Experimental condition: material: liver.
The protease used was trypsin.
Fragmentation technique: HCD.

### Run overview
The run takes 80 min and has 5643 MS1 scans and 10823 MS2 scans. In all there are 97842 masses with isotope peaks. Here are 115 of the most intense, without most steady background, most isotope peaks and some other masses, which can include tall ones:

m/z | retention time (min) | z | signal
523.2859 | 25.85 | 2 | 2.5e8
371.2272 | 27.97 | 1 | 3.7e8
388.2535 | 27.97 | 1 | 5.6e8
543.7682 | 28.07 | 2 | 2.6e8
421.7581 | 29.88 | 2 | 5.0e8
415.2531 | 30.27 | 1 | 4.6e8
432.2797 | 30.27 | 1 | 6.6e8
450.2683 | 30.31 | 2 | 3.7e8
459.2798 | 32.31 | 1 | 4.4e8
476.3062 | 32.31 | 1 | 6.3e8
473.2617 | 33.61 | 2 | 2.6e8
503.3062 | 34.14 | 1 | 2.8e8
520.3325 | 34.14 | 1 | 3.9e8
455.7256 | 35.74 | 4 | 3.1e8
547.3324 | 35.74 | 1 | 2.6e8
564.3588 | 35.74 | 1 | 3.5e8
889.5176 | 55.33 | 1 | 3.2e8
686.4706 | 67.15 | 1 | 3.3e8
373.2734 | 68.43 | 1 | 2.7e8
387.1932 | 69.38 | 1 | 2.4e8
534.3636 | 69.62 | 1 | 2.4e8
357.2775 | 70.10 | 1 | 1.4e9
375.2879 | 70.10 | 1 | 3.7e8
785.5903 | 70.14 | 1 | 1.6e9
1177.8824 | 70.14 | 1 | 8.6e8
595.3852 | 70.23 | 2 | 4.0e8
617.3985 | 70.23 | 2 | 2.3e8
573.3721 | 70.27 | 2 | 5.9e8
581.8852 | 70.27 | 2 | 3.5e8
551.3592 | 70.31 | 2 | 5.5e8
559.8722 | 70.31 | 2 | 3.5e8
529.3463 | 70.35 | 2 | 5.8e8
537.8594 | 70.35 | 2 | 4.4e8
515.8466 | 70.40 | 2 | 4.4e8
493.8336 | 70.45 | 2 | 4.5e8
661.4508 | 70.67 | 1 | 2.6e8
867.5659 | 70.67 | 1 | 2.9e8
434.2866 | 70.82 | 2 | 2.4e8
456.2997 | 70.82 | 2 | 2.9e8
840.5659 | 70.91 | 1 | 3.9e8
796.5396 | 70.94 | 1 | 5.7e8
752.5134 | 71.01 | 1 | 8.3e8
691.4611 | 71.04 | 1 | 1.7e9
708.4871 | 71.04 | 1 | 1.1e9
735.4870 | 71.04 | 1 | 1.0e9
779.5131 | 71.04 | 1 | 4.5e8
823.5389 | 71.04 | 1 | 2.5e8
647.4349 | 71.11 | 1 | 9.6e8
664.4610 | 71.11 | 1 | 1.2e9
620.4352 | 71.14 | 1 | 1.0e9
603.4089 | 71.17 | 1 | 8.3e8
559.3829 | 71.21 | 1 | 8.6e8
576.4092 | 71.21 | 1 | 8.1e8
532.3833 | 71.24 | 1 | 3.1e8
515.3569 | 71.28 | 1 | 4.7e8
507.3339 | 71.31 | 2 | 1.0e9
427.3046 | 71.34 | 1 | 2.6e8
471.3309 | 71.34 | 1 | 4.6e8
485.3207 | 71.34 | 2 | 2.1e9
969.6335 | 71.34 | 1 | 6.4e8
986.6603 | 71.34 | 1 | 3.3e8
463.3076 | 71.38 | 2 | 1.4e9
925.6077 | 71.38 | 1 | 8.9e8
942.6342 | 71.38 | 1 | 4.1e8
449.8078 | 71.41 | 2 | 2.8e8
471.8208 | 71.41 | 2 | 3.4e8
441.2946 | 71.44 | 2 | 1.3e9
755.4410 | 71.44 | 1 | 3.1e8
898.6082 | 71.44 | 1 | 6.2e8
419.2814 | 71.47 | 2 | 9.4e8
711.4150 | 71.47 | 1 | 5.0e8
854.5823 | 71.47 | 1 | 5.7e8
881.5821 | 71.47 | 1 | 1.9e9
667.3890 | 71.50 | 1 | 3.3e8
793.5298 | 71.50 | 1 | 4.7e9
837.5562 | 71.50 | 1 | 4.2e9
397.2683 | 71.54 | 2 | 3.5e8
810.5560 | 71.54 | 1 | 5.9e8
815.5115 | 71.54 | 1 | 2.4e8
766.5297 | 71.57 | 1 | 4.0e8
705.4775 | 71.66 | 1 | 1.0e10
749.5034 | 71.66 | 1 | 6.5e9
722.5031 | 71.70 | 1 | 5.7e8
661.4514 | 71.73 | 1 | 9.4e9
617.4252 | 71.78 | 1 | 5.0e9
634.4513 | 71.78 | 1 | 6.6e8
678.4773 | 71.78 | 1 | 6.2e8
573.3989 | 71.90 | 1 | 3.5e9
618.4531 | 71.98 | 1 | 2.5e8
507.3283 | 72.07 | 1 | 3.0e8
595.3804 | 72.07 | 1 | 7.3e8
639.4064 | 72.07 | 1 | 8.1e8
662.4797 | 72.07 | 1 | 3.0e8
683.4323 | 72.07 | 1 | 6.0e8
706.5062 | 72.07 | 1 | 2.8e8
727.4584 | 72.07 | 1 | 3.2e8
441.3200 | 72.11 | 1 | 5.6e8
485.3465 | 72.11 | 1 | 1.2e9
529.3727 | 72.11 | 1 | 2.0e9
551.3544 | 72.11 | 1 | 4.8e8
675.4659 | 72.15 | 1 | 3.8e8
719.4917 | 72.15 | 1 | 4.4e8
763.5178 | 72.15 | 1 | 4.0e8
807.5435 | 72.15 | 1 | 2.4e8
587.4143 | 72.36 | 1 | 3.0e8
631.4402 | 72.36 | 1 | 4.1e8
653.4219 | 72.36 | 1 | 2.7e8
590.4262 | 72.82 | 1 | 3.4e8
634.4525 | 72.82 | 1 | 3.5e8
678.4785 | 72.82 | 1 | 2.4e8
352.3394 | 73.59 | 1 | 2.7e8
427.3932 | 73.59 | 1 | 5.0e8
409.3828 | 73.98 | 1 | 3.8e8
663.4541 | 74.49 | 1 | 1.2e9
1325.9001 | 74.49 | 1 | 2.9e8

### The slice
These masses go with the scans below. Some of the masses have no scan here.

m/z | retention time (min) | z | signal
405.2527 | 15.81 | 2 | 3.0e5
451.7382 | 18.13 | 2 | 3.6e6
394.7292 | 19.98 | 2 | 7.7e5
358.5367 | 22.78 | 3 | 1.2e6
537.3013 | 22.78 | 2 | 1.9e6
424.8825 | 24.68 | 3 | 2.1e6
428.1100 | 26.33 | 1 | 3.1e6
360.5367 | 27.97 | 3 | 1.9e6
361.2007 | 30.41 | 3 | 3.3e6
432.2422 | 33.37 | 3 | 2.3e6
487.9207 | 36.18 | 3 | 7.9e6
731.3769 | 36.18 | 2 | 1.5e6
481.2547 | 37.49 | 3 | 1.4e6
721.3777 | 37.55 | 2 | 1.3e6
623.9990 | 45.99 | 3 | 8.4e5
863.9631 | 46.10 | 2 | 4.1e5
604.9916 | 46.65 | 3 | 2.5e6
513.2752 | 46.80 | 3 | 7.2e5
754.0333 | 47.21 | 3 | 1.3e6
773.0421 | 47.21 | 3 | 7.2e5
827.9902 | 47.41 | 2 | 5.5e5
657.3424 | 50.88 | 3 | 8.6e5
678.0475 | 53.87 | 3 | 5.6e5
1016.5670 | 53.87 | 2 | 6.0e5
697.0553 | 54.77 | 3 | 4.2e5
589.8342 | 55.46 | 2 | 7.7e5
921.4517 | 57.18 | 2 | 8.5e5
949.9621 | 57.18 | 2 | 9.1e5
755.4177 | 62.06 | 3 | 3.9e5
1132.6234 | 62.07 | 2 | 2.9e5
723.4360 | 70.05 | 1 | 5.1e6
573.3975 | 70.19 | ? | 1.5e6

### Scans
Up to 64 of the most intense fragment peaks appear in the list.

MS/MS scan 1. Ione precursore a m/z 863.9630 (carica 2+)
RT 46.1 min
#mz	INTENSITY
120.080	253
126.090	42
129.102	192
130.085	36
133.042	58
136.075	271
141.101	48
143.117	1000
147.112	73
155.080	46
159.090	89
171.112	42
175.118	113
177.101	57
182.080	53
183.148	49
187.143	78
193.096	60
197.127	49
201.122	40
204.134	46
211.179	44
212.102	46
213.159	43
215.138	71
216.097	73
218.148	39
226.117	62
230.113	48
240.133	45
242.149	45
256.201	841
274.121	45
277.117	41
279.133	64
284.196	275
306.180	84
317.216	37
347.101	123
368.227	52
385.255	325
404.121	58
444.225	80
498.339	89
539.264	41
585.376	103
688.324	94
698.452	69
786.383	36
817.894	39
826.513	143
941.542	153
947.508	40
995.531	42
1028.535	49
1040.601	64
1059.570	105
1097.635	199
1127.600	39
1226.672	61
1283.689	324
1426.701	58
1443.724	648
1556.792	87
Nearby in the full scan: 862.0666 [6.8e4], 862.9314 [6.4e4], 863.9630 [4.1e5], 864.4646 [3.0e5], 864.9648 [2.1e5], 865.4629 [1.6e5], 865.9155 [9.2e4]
Assignment: [Carbamidomethyl]-ILC[Carbamidomethyl]GEGVDQLSLPLR
Assignment confidence: 85%
Fragment assignments: 175.118 is y1; 385.255 is y3; 498.339 is y4; 585.376 is y5; 698.452 is y6; 826.513 is y7; 941.542 is y8; 1040.601 is y9; 1097.635 is y10; 1226.672 is y11; 1283.689 is y12; 1443.724 is y13; 1556.792 is y14; 171.112 is b1; 284.196 is b2; 444.225 is b3; 786.383 is b7; 368.227 is y3-NH3; 1426.701 is y13-NH3; 143.117 is a1; 256.201 is a2; 201.122 is internal LS; 242.149 is internal QL; 274.121 is internal LC[Carbamidomethyl]; 347.101 is internal C[Carbamidomethyl]GE; 404.121 is internal C[Carbamidomethyl]GEG; 133.042 is imm C(cam)

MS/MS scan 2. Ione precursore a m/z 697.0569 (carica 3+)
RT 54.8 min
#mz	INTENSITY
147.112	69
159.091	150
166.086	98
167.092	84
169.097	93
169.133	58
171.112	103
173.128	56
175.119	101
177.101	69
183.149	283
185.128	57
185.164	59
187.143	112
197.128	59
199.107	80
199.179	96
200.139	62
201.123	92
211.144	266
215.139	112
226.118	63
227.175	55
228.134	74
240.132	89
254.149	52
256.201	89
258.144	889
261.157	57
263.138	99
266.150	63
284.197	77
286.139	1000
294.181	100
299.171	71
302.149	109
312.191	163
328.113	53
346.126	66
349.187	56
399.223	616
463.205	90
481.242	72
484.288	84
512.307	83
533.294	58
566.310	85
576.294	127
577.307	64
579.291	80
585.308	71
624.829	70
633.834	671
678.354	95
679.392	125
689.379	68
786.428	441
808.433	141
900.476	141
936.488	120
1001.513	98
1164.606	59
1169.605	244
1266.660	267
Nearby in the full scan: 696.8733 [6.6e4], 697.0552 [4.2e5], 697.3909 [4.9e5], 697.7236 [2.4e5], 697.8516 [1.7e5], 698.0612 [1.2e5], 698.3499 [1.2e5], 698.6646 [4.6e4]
Assignment: [Carbamidomethyl]-DLLLPITPPATNPLLQC[Carbamidomethyl]R
Assignment confidence: 70%
Fragment assignments: 175.119 is y1; 463.205 is y3; 576.294 is y4; 689.379 is y5; 786.428 is y6; 900.476 is y7; 1001.513 is y8; 1169.605 is y10; 585.308 is y10²⁺; 1266.660 is y11; 633.834 is y11²⁺; 286.139 is b2; 399.223 is b3; 512.307 is b4; 624.829 is y11-H2O²⁺; 258.144 is a2; 169.097 is internal PA; 171.112 is internal TP-CO; 183.149 is internal LP-CO; 187.143 is internal IT-CO; 197.128 is internal IT-H2O; 199.107 is internal TP; 199.179 is internal LL-CO; 211.144 is internal LP; 215.139 is internal IT; 227.175 is internal LL; 266.150 is internal PPA; 294.181 is internal PIT-H2O; 312.191 is internal PIT; 481.242 is internal PPATN

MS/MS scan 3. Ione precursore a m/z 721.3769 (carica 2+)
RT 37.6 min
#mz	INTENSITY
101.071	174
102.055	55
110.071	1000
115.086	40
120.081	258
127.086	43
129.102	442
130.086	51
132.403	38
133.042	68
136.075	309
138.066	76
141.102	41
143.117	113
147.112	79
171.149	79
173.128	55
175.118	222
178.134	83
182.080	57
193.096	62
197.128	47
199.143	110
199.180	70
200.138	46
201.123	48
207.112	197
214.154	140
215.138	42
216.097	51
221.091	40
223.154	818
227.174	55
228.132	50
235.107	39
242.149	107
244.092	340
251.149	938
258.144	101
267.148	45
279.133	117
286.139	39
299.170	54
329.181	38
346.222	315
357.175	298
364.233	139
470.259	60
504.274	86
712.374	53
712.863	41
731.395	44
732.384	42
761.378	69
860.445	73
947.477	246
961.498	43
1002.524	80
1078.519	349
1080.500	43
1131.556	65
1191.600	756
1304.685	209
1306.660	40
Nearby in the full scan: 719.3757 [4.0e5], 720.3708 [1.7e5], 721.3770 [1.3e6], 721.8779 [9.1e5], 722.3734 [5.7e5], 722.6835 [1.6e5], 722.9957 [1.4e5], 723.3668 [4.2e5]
Assignment: HLLMSVQESLER
Assignment confidence: 99%
Fragment assignments: 175.118 is y1; 504.274 is y4; 761.378 is y6; 860.445 is y7; 947.477 is y8; 1078.519 is y9; 1191.600 is y10; 1304.685 is y11; 251.149 is b2; 364.233 is b3; 346.222 is b3-H2O; 223.154 is a2; 712.374 is precursor-H2O²⁺; 712.863 is precursor-NH3²⁺; 173.128 is internal SL-CO; 199.180 is internal LL-CO; 200.138 is internal VQ-CO; 201.123 is internal SL; 227.174 is internal LL; 228.132 is internal VQ; 357.175 is internal VQE; 101.071 is imm Q; 102.055 is imm E; 110.071 is imm H

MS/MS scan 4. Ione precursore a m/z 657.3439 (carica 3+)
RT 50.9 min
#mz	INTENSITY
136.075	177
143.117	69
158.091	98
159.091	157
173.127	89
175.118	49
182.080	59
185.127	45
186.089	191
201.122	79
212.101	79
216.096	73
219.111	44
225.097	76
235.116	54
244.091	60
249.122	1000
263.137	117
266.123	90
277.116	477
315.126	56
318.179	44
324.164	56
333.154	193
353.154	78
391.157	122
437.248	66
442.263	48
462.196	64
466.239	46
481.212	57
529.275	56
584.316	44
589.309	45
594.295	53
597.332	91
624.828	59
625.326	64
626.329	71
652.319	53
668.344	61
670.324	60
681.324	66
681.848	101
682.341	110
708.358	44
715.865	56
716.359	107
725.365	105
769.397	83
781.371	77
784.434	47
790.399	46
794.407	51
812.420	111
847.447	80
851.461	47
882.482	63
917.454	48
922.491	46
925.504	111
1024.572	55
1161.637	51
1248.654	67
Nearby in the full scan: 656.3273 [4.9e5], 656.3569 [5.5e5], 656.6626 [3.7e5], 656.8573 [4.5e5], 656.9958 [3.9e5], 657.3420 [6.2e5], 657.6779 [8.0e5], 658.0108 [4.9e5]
Assignment: FENAFLSHVISQHQSLL
Assignment confidence: 99%
Fragment assignments: 597.332 is y5; 812.420 is y7; 925.504 is y8; 1024.572 is y9; 1161.637 is y10; 1248.654 is y11; 624.828 is y11²⁺; 847.447 is y15²⁺; 277.116 is b2; 391.157 is b3; 462.196 is b4; 442.263 is y4-H2O; 708.358 is y6-NH3; 794.407 is y7-H2O; 249.122 is a2; 315.126 is internal ENA; 324.164 is internal SHV; 333.154 is internal NAF; 353.154 is internal SQH; 437.248 is internal LSHV; 466.239 is internal ISQH; 481.212 is internal SQHQ; 625.326 is y11²⁺ 13C

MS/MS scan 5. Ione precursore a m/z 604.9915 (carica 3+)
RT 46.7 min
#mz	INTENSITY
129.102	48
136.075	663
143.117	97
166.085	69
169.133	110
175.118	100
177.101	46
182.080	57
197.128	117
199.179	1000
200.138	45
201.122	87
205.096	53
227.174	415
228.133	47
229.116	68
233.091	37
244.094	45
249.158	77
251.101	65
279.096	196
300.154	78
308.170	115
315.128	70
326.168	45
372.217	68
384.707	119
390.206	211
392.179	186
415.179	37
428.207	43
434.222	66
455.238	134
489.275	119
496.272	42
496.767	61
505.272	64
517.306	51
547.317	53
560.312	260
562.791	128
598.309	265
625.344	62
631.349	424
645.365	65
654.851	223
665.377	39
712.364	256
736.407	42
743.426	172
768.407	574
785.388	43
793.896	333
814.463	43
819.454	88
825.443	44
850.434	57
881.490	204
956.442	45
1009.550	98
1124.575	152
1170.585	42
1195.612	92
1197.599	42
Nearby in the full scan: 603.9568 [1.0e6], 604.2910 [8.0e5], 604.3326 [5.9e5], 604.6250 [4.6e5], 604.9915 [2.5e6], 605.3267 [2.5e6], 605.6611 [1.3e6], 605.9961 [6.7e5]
Assignment: LLYDLADQLHAAVGASR
Assignment confidence: 99%
Fragment assignments: 175.118 is y1; 390.206 is y4; 489.275 is y5; 560.312 is y6; 631.349 is y7; 768.407 is y8; 384.707 is y8²⁺; 881.490 is y9; 1009.550 is y10; 1124.575 is y11; 562.791 is y11²⁺; 1195.612 is y12; 598.309 is y12²⁺; 654.851 is y13²⁺; 712.364 is y14²⁺; 793.896 is y15²⁺; 850.434 is y16²⁺; 227.174 is b2; 496.272 is y10-H2O²⁺; 496.767 is y10-NH3²⁺; 785.388 is y15-NH3²⁺; 199.179 is a2; 201.122 is internal DL-CO; 228.133 is internal AVG; 229.116 is internal DL; 244.094 is internal DQ; 251.101 is internal YD-CO; 279.096 is internal YD; 300.154 is internal DLA; 315.128 is internal ADQ; 392.179 is internal LYD; 415.179 is internal DLAD; 136.075 is imm Y

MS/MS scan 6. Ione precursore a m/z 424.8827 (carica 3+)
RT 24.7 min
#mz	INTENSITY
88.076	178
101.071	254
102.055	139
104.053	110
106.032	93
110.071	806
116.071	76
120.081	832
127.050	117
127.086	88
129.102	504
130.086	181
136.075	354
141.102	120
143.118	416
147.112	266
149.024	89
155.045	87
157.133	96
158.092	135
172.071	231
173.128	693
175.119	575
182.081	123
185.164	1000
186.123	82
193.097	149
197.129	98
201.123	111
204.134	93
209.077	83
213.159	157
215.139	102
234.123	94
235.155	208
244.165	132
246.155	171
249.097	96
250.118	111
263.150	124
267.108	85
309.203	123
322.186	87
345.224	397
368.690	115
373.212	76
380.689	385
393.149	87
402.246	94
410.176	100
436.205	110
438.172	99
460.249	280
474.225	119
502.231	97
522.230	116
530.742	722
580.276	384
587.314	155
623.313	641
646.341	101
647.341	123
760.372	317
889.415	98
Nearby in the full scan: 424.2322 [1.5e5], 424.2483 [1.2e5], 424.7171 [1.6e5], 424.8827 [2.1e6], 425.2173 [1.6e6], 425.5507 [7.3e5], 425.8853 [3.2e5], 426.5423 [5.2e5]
Assignment: IVGNEHYDVAR
Assignment confidence: 99%
Fragment assignments: 175.119 is y1; 246.155 is y2; 345.224 is y3; 460.249 is y4; 623.313 is y5; 760.372 is y6; 380.689 is y6²⁺; 889.415 is y7; 502.231 is y8²⁺; 530.742 is y9²⁺; 580.276 is y10²⁺; 213.159 is b2; 158.092 is y1-NH3; 436.205 is y7-H2O²⁺; 522.230 is y9-NH3²⁺; 185.164 is a2; 172.071 is internal GN; 249.097 is internal EH-H2O; 267.108 is internal EH; 438.172 is internal GNEH; 102.055 is imm E; 110.071 is imm H; 136.075 is imm Y

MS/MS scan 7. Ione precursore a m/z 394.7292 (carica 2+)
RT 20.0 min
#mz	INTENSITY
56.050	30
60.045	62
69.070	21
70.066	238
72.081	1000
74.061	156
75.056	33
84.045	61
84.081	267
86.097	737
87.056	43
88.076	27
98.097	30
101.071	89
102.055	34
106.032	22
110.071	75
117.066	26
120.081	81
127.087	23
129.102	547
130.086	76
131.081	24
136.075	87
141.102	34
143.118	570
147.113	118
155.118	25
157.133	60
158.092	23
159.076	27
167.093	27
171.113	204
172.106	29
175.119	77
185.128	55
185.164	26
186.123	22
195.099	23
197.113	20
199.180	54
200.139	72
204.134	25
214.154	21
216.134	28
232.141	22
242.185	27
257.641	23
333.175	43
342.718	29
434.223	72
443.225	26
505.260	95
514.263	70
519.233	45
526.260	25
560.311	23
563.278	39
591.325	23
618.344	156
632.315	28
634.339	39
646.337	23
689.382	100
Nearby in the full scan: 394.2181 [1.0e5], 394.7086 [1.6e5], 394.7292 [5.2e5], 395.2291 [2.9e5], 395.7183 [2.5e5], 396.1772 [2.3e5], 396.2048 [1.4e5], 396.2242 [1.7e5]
Assignment: VALATGEK
Assignment confidence: 98%
Fragment assignments: 147.113 is y1; 333.175 is y3; 434.223 is y4; 505.260 is y5; 618.344 is y6; 689.382 is y7; 171.113 is b2; 129.102 is y1-H2O; 130.086 is y1-NH3; 143.118 is a2; 131.081 is internal TG-CO; 157.133 is internal AL-CO; 159.076 is internal TG; 185.128 is internal AL; 72.081 is imm V; 74.061 is imm T; 84.045 is imm E-H2O; 84.081 is imm K-NH3; 86.097 is imm L/I; 102.055 is imm E

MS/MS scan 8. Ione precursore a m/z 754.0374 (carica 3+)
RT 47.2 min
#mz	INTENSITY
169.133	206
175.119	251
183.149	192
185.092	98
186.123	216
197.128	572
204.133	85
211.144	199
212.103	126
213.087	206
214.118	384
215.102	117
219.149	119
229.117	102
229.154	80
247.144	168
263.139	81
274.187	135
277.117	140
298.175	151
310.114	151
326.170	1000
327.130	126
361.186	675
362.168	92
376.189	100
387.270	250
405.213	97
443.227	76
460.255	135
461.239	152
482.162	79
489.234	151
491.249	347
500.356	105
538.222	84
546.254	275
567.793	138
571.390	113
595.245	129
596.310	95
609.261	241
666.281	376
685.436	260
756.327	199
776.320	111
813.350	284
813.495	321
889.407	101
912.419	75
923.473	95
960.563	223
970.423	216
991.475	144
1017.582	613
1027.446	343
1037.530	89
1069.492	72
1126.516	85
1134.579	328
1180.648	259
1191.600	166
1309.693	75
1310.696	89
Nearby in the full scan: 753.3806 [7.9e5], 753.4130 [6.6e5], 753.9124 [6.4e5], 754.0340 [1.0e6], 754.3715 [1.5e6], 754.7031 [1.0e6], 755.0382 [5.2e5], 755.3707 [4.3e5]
Assignment: [Carbamidomethyl]-DHGDLAFVDVPNDSSFQIVK
Assignment confidence: 35%
Also possible: DH[Carbamidomethyl]GDLAFVDVPNDSSFQIVK (confidence 30%); D[Carbamidomethyl]HGDLAFVDVPNDSSFQIVK (confidence 5%)
Positional isomers that this scan does not fully resolve.
Fragment assignments under the best match: 923.473 is y8; 1037.530 is y9; 1134.579 is y10; 567.793 is y10²⁺; 310.114 is b2; 482.162 is b4; 595.245 is b5; 666.281 is b6; 813.350 is b7; 912.419 is b8; 1027.446 is b9; 1126.516 is b10; 229.154 is y2-NH3

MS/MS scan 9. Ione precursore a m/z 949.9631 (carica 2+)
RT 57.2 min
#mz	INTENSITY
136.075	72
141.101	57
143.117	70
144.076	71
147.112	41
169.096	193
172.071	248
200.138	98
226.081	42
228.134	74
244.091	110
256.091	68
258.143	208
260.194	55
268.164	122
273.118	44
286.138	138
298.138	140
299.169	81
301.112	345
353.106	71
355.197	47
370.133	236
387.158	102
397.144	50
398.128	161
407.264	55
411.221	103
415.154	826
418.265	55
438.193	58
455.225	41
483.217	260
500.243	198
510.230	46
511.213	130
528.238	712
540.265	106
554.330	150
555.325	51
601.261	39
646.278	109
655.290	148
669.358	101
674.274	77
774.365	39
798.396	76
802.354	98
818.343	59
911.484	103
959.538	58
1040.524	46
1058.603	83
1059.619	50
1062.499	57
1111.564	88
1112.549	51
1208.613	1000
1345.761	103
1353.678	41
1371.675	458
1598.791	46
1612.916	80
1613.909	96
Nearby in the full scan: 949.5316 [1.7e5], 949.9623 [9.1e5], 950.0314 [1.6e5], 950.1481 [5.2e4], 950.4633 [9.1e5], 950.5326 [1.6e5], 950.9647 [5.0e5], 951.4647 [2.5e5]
Assignment: [Carbamidomethyl]-GGENIYPAELEDFFLK
Assignment confidence: 50%
Fragment assignments: 147.112 is y1; 260.194 is y2; 407.264 is y3; 554.330 is y4; 669.358 is y5; 798.396 is y6; 911.484 is y7; 1040.524 is y8; 1111.564 is y9; 1208.613 is y10; 1371.675 is y11; 1598.791 is y13; 172.071 is b2; 301.112 is b3; 415.154 is b4; 528.238 is b5; 397.144 is b4-H2O; 398.128 is b4-NH3; 510.230 is b5-H2O; 511.213 is b5-NH3; 674.274 is b6-NH3; 144.076 is a2; 273.118 is a3; 387.158 is a4; 500.243 is a5; 141.101 is internal PA-CO; 169.096 is internal PA; 200.138 is internal NI-CO; 226.081 is internal EN-H2O; 228.134 is internal NI; 244.091 is internal EN; 298.138 is internal PAE; 411.221 is internal PAEL; 540.265 is internal PAELE; 655.290 is internal PAELED; 136.075 is imm Y

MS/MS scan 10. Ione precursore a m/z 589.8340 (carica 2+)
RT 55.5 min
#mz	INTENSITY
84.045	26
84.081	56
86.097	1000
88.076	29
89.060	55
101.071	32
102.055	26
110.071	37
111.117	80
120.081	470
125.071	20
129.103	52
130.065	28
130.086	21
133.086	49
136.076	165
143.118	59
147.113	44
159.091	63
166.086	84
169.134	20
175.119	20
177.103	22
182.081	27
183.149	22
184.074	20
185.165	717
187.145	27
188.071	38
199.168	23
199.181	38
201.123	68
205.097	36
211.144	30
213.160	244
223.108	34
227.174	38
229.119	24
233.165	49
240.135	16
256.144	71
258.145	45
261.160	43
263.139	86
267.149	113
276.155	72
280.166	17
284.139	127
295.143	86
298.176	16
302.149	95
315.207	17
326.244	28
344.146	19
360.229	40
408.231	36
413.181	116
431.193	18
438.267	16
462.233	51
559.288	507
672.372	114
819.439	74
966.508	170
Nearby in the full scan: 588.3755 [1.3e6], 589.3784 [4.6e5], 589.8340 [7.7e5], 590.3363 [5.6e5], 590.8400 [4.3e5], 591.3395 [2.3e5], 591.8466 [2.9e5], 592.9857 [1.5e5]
Assignment: VIFFLPWEK
Assignment confidence: 99%
Fragment assignments: 147.113 is y1; 276.155 is y2; 462.233 is y3; 559.288 is y4; 672.372 is y5; 819.439 is y6; 966.508 is y7; 213.160 is b2; 360.229 is b3; 129.103 is y1-H2O; 130.086 is y1-NH3; 258.145 is y2-H2O; 185.165 is a2; 183.149 is internal LP-CO; 211.144 is internal LP; 233.165 is internal IF-CO; 256.144 is internal PW-CO; 261.160 is internal IF; 267.149 is internal FF-CO; 284.139 is internal PW; 295.143 is internal FF; 408.231 is internal IFF; 413.181 is internal PWE; 84.045 is imm E-H2O; 84.081 is imm K-NH3; 86.097 is imm L/I; 102.055 is imm E; 120.081 is imm F; 159.091 is imm W

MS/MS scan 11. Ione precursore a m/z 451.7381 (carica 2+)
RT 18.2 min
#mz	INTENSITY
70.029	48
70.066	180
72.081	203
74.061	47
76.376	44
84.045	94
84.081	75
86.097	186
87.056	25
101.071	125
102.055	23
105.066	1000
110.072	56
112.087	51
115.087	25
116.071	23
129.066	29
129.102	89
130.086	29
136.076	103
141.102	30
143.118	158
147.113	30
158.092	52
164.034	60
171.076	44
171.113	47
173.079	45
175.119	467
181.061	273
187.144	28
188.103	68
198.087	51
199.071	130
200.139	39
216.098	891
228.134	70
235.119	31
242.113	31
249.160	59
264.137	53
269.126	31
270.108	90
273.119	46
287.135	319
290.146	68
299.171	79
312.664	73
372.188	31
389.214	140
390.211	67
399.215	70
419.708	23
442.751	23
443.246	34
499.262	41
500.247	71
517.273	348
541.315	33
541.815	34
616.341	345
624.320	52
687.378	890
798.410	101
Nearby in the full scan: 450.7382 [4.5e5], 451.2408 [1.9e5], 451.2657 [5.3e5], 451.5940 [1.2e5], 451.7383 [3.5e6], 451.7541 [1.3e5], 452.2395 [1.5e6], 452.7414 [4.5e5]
Assignment: SQAVQVDR
Assignment confidence: 99%
Fragment assignments: 175.119 is y1; 290.146 is y2; 389.214 is y3; 517.273 is y4; 616.341 is y5; 687.378 is y6; 216.098 is b2; 287.135 is b3; 158.092 is y1-NH3; 273.119 is y2-NH3; 372.188 is y3-NH3; 499.262 is y4-H2O; 500.247 is y4-NH3; 798.410 is y7-NH3; 399.215 is y7-H2O²⁺; 198.087 is b2-H2O; 199.071 is b2-NH3; 269.126 is b3-H2O; 270.108 is b3-NH3; 188.103 is a2; 143.118 is internal AV-CO; 171.113 is internal AV; 200.139 is internal VQ-CO; 228.134 is internal VQ; 299.171 is internal QAV; 72.081 is imm V; 84.045 is imm Q-NH3; 101.071 is imm Q; 112.087 is imm R-NH3

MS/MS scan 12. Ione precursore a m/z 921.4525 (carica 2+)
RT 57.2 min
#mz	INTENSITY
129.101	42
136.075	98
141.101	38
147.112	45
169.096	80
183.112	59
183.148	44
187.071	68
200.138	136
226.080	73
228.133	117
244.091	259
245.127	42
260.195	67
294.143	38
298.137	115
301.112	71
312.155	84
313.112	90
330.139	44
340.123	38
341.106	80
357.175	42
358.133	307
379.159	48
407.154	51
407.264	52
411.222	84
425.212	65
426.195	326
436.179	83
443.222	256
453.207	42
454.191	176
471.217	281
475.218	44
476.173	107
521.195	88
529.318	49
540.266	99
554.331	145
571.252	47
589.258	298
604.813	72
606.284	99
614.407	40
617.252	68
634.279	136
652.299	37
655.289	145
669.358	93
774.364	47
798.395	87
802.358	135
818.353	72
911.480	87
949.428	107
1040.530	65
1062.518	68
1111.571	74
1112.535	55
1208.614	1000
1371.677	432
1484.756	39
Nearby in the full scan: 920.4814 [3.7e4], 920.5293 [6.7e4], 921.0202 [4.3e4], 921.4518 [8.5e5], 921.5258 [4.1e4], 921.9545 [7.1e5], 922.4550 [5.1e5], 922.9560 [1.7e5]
Assignment: GGENIYPAELEDFFLK
Assignment confidence: 99%
Fragment assignments: 147.112 is y1; 260.195 is y2; 407.264 is y3; 554.331 is y4; 669.358 is y5; 798.395 is y6; 911.480 is y7; 1040.530 is y8; 1111.571 is y9; 1208.614 is y10; 604.813 is y10²⁺; 1371.677 is y11; 1484.756 is y12; 244.091 is b3; 358.133 is b4; 471.217 is b5; 634.279 is b6; 802.358 is b8; 129.101 is y1-H2O; 226.080 is b3-H2O; 340.123 is b4-H2O; 341.106 is b4-NH3; 453.207 is b5-H2O; 454.191 is b5-NH3; 617.252 is b6-NH3; 330.139 is a4; 443.222 is a5; 606.284 is a6; 141.101 is internal PA-CO; 169.096 is internal PA; 187.071 is internal GE; 200.138 is internal NI-CO; 228.133 is internal NI; 298.137 is internal PAE; 301.112 is internal GEN; 357.175 is internal ENI; 411.222 is internal PAEL; 540.266 is internal PAELE; 655.289 is internal PAELED; 136.075 is imm Y

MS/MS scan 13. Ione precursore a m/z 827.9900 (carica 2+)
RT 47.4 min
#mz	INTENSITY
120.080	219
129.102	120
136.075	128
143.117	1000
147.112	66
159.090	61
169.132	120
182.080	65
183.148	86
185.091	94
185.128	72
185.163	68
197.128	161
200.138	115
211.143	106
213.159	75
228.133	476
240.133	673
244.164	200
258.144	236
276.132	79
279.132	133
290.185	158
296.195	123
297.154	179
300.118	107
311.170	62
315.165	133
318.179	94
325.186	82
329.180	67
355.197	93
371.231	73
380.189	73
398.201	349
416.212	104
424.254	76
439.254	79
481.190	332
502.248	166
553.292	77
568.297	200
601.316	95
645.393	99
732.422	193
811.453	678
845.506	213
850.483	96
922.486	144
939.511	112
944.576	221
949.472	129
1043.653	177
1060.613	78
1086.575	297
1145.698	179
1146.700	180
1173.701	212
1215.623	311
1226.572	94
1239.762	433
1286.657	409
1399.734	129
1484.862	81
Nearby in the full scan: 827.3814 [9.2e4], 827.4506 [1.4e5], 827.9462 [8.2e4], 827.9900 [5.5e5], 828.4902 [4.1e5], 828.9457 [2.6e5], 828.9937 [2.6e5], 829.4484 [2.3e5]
Assignment: [Carbamidomethyl]-IGSTPVVVLSGLNTIK
Assignment confidence: 85%
Fragment assignments: 147.112 is y1; 645.393 is y6; 732.422 is y7; 845.506 is y8; 944.576 is y9; 1239.762 is y12; 1484.862 is y15; 228.133 is b2; 315.165 is b3; 416.212 is b4; 129.102 is y1-H2O; 297.154 is b3-H2O; 398.201 is b4-H2O; 143.117 is a1; 200.138 is a2; 240.133 is internal LSG-H2O; 258.144 is internal LSG; 296.195 is internal PVV; 311.170 is internal LNT-H2O; 329.180 is internal LNT

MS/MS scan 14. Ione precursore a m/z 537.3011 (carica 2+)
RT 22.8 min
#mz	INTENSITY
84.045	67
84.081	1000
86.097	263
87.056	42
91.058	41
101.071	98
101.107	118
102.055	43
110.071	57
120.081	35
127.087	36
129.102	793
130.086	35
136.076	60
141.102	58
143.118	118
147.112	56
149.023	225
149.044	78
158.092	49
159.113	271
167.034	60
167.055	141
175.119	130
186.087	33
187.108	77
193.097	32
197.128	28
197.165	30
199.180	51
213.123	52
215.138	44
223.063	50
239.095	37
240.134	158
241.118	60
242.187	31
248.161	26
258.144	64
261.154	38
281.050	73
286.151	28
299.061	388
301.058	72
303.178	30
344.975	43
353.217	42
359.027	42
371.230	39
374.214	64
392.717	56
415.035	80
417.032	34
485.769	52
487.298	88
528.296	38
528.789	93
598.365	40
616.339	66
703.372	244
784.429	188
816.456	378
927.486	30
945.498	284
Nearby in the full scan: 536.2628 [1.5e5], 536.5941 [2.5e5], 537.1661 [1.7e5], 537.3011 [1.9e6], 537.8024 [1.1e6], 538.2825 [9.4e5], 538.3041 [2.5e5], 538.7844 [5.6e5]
Assignment: KELSEIAQR
Assignment confidence: 99%
Fragment assignments: 175.119 is y1; 303.178 is y2; 374.214 is y3; 487.298 is y4; 616.339 is y5; 703.372 is y6; 816.456 is y7; 945.498 is y8; 258.144 is b2; 371.230 is b3; 158.092 is y1-NH3; 286.151 is y2-NH3; 927.486 is y8-H2O; 240.134 is b2-H2O; 241.118 is b2-NH3; 353.217 is b3-H2O; 101.107 is a1; 528.296 is precursor-H2O²⁺; 528.789 is precursor-NH3²⁺; 84.045 is imm E-H2O; 84.081 is imm K-NH3; 86.097 is imm L/I; 101.071 is imm Q; 102.055 is imm E

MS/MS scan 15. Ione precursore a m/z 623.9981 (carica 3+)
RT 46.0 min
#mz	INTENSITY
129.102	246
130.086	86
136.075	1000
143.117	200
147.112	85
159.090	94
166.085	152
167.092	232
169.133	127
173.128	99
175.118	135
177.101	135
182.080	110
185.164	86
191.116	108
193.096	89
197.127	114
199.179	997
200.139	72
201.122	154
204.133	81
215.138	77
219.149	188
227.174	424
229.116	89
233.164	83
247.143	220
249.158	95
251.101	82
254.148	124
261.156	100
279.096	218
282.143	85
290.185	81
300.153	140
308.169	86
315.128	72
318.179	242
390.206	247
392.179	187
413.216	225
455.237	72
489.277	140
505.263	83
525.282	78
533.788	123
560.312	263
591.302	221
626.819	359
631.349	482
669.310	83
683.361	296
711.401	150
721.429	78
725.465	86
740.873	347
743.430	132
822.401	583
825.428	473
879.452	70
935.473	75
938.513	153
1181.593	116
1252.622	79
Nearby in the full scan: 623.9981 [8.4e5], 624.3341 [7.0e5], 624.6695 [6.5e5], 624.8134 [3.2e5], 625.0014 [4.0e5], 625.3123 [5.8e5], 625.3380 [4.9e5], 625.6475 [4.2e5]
Compared with scan 5, this peptide measures about 57.02 Da heavier. The peaks in common include that scan's b2, y1, y4, y5, y6 and y7. Moved by the same mass, divided by the ion's charge: scan 5's y8 to 825.428, y8²⁺ to 413.216, y9 to 938.513, y11 to 1181.593, y11²⁺ to 591.302.
Assignment: LLYDLADQLH[Carbamidomethyl]AAVGASR
Assignment confidence: 90%
Fragment assignments: 175.118 is y1; 390.206 is y4; 489.277 is y5; 560.312 is y6; 631.349 is y7; 825.428 is y8; 413.216 is y8²⁺; 938.513 is y9; 533.788 is y10²⁺; 1181.593 is y11; 591.302 is y11²⁺; 1252.622 is y12; 626.819 is y12²⁺; 683.361 is y13²⁺; 740.873 is y14²⁺; 822.401 is y15²⁺; 227.174 is b2; 505.263 is b4; 199.179 is a2; 201.122 is internal DL-CO; 229.116 is internal DL; 251.101 is internal YD-CO; 279.096 is internal YD; 300.153 is internal DLA; 308.169 is internal LH[Carbamidomethyl]; 315.128 is internal ADQ; 392.179 is internal LYD; 136.075 is imm Y

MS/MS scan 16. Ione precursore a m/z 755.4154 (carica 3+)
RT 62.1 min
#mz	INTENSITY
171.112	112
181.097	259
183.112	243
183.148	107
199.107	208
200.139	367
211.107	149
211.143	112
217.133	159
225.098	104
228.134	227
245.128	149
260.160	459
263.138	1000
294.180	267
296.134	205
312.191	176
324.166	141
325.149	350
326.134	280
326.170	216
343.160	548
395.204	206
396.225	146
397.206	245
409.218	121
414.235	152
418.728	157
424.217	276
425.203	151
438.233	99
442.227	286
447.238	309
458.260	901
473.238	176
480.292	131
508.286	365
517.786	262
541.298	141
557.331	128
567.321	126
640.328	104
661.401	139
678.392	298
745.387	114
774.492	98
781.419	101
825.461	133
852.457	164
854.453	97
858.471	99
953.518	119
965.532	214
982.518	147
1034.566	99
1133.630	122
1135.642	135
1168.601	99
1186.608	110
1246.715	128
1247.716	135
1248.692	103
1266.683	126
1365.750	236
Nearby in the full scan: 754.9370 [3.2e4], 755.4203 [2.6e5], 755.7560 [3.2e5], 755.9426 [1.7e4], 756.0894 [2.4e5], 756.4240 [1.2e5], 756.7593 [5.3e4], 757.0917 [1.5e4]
Assignment: QVDVPTLTGAFGILASHVPTLQ
Assignment confidence: 99%
Fragment assignments: 260.160 is y2; 458.260 is y4; 557.331 is y5; 781.419 is y7; 852.457 is y8; 965.532 is y9; 1135.642 is y11; 228.134 is b2; 343.160 is b3; 442.227 is b4; 640.328 is b6; 854.453 is b8; 982.518 is b10; 1186.608 is b12; 211.107 is b2-NH3; 325.149 is b3-H2O; 326.134 is b3-NH3; 424.217 is b4-H2O; 425.203 is b4-NH3; 1168.601 is b12-H2O; 200.139 is a2; 414.235 is a4; 294.180 is internal PTL-H2O; 296.134 is internal ASH; 312.191 is internal PTL; 324.166 is internal SHV; 395.204 is internal ASHV; 409.218 is internal LASH; 541.298 is internal PTLTGA

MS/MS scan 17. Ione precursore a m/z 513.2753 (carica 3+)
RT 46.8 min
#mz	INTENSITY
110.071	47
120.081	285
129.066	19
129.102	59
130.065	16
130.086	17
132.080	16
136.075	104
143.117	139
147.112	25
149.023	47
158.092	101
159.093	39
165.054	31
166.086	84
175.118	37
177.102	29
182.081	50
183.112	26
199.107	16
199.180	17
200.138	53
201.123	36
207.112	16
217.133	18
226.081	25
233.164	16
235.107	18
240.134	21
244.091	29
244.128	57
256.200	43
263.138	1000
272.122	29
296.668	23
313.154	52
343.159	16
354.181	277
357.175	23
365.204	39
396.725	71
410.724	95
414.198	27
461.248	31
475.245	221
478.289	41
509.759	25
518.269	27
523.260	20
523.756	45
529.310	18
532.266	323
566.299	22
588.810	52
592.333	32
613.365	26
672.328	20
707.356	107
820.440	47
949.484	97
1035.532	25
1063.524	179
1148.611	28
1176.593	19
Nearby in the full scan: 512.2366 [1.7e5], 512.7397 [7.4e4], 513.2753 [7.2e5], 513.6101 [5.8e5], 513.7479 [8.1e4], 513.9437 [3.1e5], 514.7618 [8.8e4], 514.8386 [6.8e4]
Assignment: RAHLNDLENIVPF
Assignment confidence: 99%
Fragment assignments: 166.086 is y1; 263.138 is y2; 365.204 is b3; 478.289 is b4; 592.333 is b5; 296.668 is b5²⁺; 707.356 is b6; 354.181 is b6²⁺; 820.440 is b7; 410.724 is b7²⁺; 949.484 is b8; 475.245 is b8²⁺; 1063.524 is b9; 532.266 is b9²⁺; 588.810 is b10²⁺; 523.260 is b9-H2O²⁺; 523.756 is b9-NH3²⁺; 1035.532 is a9; 226.081 is internal EN-H2O; 244.091 is internal EN; 343.159 is internal LND; 357.175 is internal LEN; 110.071 is imm H; 120.081 is imm F

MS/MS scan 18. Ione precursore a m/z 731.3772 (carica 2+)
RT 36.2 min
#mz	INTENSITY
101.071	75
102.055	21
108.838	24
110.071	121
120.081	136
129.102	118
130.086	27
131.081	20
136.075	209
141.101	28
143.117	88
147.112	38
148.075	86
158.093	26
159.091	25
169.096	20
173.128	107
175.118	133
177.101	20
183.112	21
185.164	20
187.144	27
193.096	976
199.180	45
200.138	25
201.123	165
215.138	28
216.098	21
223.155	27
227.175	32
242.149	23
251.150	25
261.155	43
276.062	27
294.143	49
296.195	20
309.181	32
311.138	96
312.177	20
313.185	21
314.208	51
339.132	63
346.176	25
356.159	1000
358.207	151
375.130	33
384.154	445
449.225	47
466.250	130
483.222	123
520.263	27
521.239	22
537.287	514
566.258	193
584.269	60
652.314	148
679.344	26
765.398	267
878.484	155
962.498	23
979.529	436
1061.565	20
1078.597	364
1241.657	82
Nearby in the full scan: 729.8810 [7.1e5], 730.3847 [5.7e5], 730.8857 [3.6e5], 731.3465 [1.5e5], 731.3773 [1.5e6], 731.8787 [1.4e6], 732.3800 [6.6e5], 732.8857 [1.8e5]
Assignment: [Carbamidomethyl]-YYVTIIDAPGHR
Assignment confidence: 85%
Fragment assignments: 175.118 is y1; 312.177 is y2; 466.250 is y4; 537.287 is y5; 652.314 is y6; 765.398 is y7; 878.484 is y8; 979.529 is y9; 1078.597 is y10; 1241.657 is y11; 384.154 is b2; 483.222 is b3; 584.269 is b4; 158.093 is y1-NH3; 449.225 is y4-NH3; 520.263 is y5-NH3; 962.498 is y9-NH3; 1061.565 is y10-NH3; 566.258 is b4-H2O; 679.344 is b5-H2O; 193.096 is a1; 356.159 is a2; 141.101 is internal AP-CO; 169.096 is internal AP; 173.128 is internal VT-CO; 183.112 is internal VT-H2O; 187.144 is internal TI-CO; 199.180 is internal II-CO; 201.123 is internal VT; 215.138 is internal TI; 227.175 is internal II; 296.195 is internal VTI-H2O; 314.208 is internal VTI; 110.071 is imm H; 136.075 is imm Y

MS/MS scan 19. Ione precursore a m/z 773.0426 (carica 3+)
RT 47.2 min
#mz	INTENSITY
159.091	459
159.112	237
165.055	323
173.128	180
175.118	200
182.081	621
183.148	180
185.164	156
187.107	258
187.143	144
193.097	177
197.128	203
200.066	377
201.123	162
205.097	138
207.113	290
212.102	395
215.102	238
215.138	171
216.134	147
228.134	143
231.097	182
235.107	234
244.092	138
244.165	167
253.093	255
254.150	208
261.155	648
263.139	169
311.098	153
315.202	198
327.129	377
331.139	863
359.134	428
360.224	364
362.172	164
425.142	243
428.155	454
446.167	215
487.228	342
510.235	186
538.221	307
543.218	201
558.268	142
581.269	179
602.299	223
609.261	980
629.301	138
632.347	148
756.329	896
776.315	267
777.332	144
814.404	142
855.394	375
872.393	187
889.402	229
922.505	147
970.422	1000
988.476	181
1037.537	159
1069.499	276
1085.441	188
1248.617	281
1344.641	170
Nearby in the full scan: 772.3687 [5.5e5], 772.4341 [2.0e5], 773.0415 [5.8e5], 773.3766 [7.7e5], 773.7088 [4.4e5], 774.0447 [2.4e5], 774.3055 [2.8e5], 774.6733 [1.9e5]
Assignment: DHGDLAFVDVPNDSSFQIVKN
Assignment confidence: 99%
Fragment assignments: 261.155 is y2; 360.224 is y3; 922.505 is y8; 1037.537 is y9; 1248.617 is y11; 253.093 is b2; 425.142 is b4; 538.221 is b5; 609.261 is b6; 756.329 is b7; 855.394 is b8; 970.422 is b9; 1069.499 is b10; 581.269 is a6; 327.129 is internal PND; 362.172 is internal FVD

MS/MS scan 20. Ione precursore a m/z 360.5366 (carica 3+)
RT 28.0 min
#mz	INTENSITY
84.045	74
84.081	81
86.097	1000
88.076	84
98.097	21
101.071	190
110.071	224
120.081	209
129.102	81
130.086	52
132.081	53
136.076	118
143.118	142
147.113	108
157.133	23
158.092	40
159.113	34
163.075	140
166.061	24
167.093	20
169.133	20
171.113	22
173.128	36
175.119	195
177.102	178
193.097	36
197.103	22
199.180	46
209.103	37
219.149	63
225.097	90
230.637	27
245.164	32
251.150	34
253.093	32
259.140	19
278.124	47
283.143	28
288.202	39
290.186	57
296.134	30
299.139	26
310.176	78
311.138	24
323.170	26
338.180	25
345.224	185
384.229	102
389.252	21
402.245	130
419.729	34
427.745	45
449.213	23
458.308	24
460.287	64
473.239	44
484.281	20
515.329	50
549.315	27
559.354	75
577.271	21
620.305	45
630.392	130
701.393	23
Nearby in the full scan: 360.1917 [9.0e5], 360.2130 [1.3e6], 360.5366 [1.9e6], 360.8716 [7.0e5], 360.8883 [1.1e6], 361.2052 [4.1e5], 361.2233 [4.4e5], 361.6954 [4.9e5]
Assignment: [Carbamidomethyl]-ALHDQLGLR
Assignment confidence: 65%
Fragment assignments: 175.119 is y1; 288.202 is y2; 345.224 is y3; 458.308 is y4; 701.393 is y6; 419.729 is y7²⁺; 158.092 is y1-NH3; 101.071 is a1; 84.045 is imm Q-NH3; 86.097 is imm L/I; 110.071 is imm H

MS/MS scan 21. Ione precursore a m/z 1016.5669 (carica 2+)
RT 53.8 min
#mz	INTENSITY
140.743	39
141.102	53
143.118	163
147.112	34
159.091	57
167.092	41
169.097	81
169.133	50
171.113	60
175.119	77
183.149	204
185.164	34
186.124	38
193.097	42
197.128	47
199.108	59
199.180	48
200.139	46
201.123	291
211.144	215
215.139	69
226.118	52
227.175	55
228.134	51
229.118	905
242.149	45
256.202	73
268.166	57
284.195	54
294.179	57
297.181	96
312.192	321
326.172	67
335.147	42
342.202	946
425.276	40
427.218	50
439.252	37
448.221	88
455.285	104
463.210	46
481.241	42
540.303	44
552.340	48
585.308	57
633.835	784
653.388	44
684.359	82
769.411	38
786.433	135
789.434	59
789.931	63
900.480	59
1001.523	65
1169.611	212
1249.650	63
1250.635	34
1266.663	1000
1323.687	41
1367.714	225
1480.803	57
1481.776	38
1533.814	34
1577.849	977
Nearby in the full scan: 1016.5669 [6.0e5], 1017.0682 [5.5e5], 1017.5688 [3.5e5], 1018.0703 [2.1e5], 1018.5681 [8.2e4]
Assignment: DLLLPITPPATNPLLQC[Carbamidomethyl]R
Assignment confidence: 99%
Fragment assignments: 175.119 is y1; 335.147 is y2; 463.210 is y3; 786.433 is y6; 900.480 is y7; 1001.523 is y8; 1169.611 is y10; 585.308 is y10²⁺; 1266.663 is y11; 633.835 is y11²⁺; 1367.714 is y12; 684.359 is y12²⁺; 1480.803 is y13; 1577.849 is y14; 789.434 is y14²⁺; 229.118 is b2; 342.202 is b3; 455.285 is b4; 552.340 is b5; 769.411 is y6-NH3; 1249.650 is y11-NH3; 201.123 is a2; 141.102 is internal PA-CO; 169.097 is internal PA; 171.113 is internal TP-CO; 183.149 is internal LP-CO; 197.128 is internal IT-H2O; 199.108 is internal TP; 199.180 is internal LL-CO; 211.144 is internal LP; 215.139 is internal IT; 227.175 is internal LL; 242.149 is internal LQ; 294.179 is internal PIT-H2O; 312.192 is internal PIT; 425.276 is internal LPIT; 481.241 is internal PPATN; 789.931 is y14²⁺ 13C

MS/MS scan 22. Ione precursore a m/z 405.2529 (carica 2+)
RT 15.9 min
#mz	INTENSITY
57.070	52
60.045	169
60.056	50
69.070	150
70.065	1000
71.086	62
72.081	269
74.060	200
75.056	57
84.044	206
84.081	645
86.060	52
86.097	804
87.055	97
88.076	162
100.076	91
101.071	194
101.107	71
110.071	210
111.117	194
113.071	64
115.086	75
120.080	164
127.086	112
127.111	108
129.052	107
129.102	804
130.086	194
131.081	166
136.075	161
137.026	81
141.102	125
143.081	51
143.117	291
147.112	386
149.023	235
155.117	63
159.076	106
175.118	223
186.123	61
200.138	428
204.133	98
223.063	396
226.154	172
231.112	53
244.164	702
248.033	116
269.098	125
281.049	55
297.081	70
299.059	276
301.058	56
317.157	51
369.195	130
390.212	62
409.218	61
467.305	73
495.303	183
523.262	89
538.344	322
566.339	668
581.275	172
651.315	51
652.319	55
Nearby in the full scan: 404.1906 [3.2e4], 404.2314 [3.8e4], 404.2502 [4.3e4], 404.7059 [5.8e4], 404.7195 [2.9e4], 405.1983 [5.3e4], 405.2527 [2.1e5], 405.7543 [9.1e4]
Assignment: [Carbamidomethyl]-RAPLAPK
Assignment confidence: 30%
Fragment assignments: 147.112 is y1; 244.164 is y2; 495.303 is b4; 566.339 is b5; 129.102 is y1-H2O; 130.086 is y1-NH3; 226.154 is y2-H2O; 467.305 is a4; 538.344 is a5; 70.065 is imm P; 84.081 is imm K-NH3; 86.097 is imm L/I; 101.107 is imm K

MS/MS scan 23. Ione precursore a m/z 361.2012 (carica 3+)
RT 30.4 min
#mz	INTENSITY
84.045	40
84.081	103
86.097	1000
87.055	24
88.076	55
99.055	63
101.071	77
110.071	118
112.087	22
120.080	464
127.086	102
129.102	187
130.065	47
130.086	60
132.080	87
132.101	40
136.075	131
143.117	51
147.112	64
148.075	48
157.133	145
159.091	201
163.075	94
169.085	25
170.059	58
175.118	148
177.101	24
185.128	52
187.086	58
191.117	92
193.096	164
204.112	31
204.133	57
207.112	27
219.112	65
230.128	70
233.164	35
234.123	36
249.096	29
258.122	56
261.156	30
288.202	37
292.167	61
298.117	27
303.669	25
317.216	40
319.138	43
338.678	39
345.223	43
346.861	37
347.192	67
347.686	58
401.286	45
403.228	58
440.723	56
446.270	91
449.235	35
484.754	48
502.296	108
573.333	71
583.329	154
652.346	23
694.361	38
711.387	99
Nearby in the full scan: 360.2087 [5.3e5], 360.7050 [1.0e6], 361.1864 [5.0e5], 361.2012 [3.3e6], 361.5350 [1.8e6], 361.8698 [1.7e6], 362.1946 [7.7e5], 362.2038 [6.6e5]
Assignment: LAWQHTGLR
Assignment confidence: 99%
Fragment assignments: 175.118 is y1; 288.202 is y2; 345.223 is y3; 446.270 is y4; 583.329 is y5; 292.167 is y5²⁺; 711.387 is y6; 449.235 is y7²⁺; 484.754 is y8²⁺; 185.128 is b2; 694.361 is y6-NH3; 347.192 is y6-H2O²⁺; 347.686 is y6-NH3²⁺; 440.723 is y7-NH3²⁺; 157.133 is a2; 230.128 is internal AW-CO; 258.122 is internal AW; 84.045 is imm Q-NH3; 86.097 is imm L/I; 101.071 is imm Q; 110.071 is imm H; 112.087 is imm R-NH3; 159.091 is imm W

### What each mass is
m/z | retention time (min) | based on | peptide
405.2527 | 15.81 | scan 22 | [Carbamidomethyl]-RAPLAPK (only a guess)
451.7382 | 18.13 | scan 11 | SQAVQVDR
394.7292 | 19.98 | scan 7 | VALATGEK
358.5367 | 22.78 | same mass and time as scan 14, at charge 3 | KELSEIAQR
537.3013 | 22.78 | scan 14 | KELSEIAQR
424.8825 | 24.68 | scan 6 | IVGNEHYDVAR
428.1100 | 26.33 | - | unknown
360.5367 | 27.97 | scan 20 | [Carbamidomethyl]-ALHDQLGLR (uncertain)
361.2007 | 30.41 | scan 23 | LAWQHTGLR
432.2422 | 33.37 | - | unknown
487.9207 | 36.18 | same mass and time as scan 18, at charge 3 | [Carbamidomethyl]-YYVTIIDAPGHR
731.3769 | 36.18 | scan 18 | [Carbamidomethyl]-YYVTIIDAPGHR
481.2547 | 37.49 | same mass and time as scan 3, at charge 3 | HLLMSVQESLER
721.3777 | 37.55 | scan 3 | HLLMSVQESLER
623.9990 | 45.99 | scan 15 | LLYDLADQLH[Carbamidomethyl]AAVGASR
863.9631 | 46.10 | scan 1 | [Carbamidomethyl]-ILC[Carbamidomethyl]GEGVDQLSLPLR
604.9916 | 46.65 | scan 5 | LLYDLADQLHAAVGASR
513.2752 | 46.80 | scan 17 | RAHLNDLENIVPF
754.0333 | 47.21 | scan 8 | [Carbamidomethyl]-DHGDLAFVDVPNDSSFQIVK (only a guess)
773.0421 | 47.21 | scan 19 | DHGDLAFVDVPNDSSFQIVKN
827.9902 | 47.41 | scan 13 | [Carbamidomethyl]-IGSTPVVVLSGLNTIK
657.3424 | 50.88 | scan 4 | FENAFLSHVISQHQSLL
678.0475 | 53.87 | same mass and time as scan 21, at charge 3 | DLLLPITPPATNPLLQC[Carbamidomethyl]R
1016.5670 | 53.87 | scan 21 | DLLLPITPPATNPLLQC[Carbamidomethyl]R
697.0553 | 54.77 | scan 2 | [Carbamidomethyl]-DLLLPITPPATNPLLQC[Carbamidomethyl]R (uncertain)
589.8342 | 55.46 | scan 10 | VIFFLPWEK
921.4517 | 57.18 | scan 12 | GGENIYPAELEDFFLK
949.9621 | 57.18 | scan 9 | [Carbamidomethyl]-GGENIYPAELEDFFLK (uncertain)
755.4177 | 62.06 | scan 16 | QVDVPTLTGAFGILASHVPTLQ
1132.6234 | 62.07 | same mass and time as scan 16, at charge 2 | QVDVPTLTGAFGILASHVPTLQ
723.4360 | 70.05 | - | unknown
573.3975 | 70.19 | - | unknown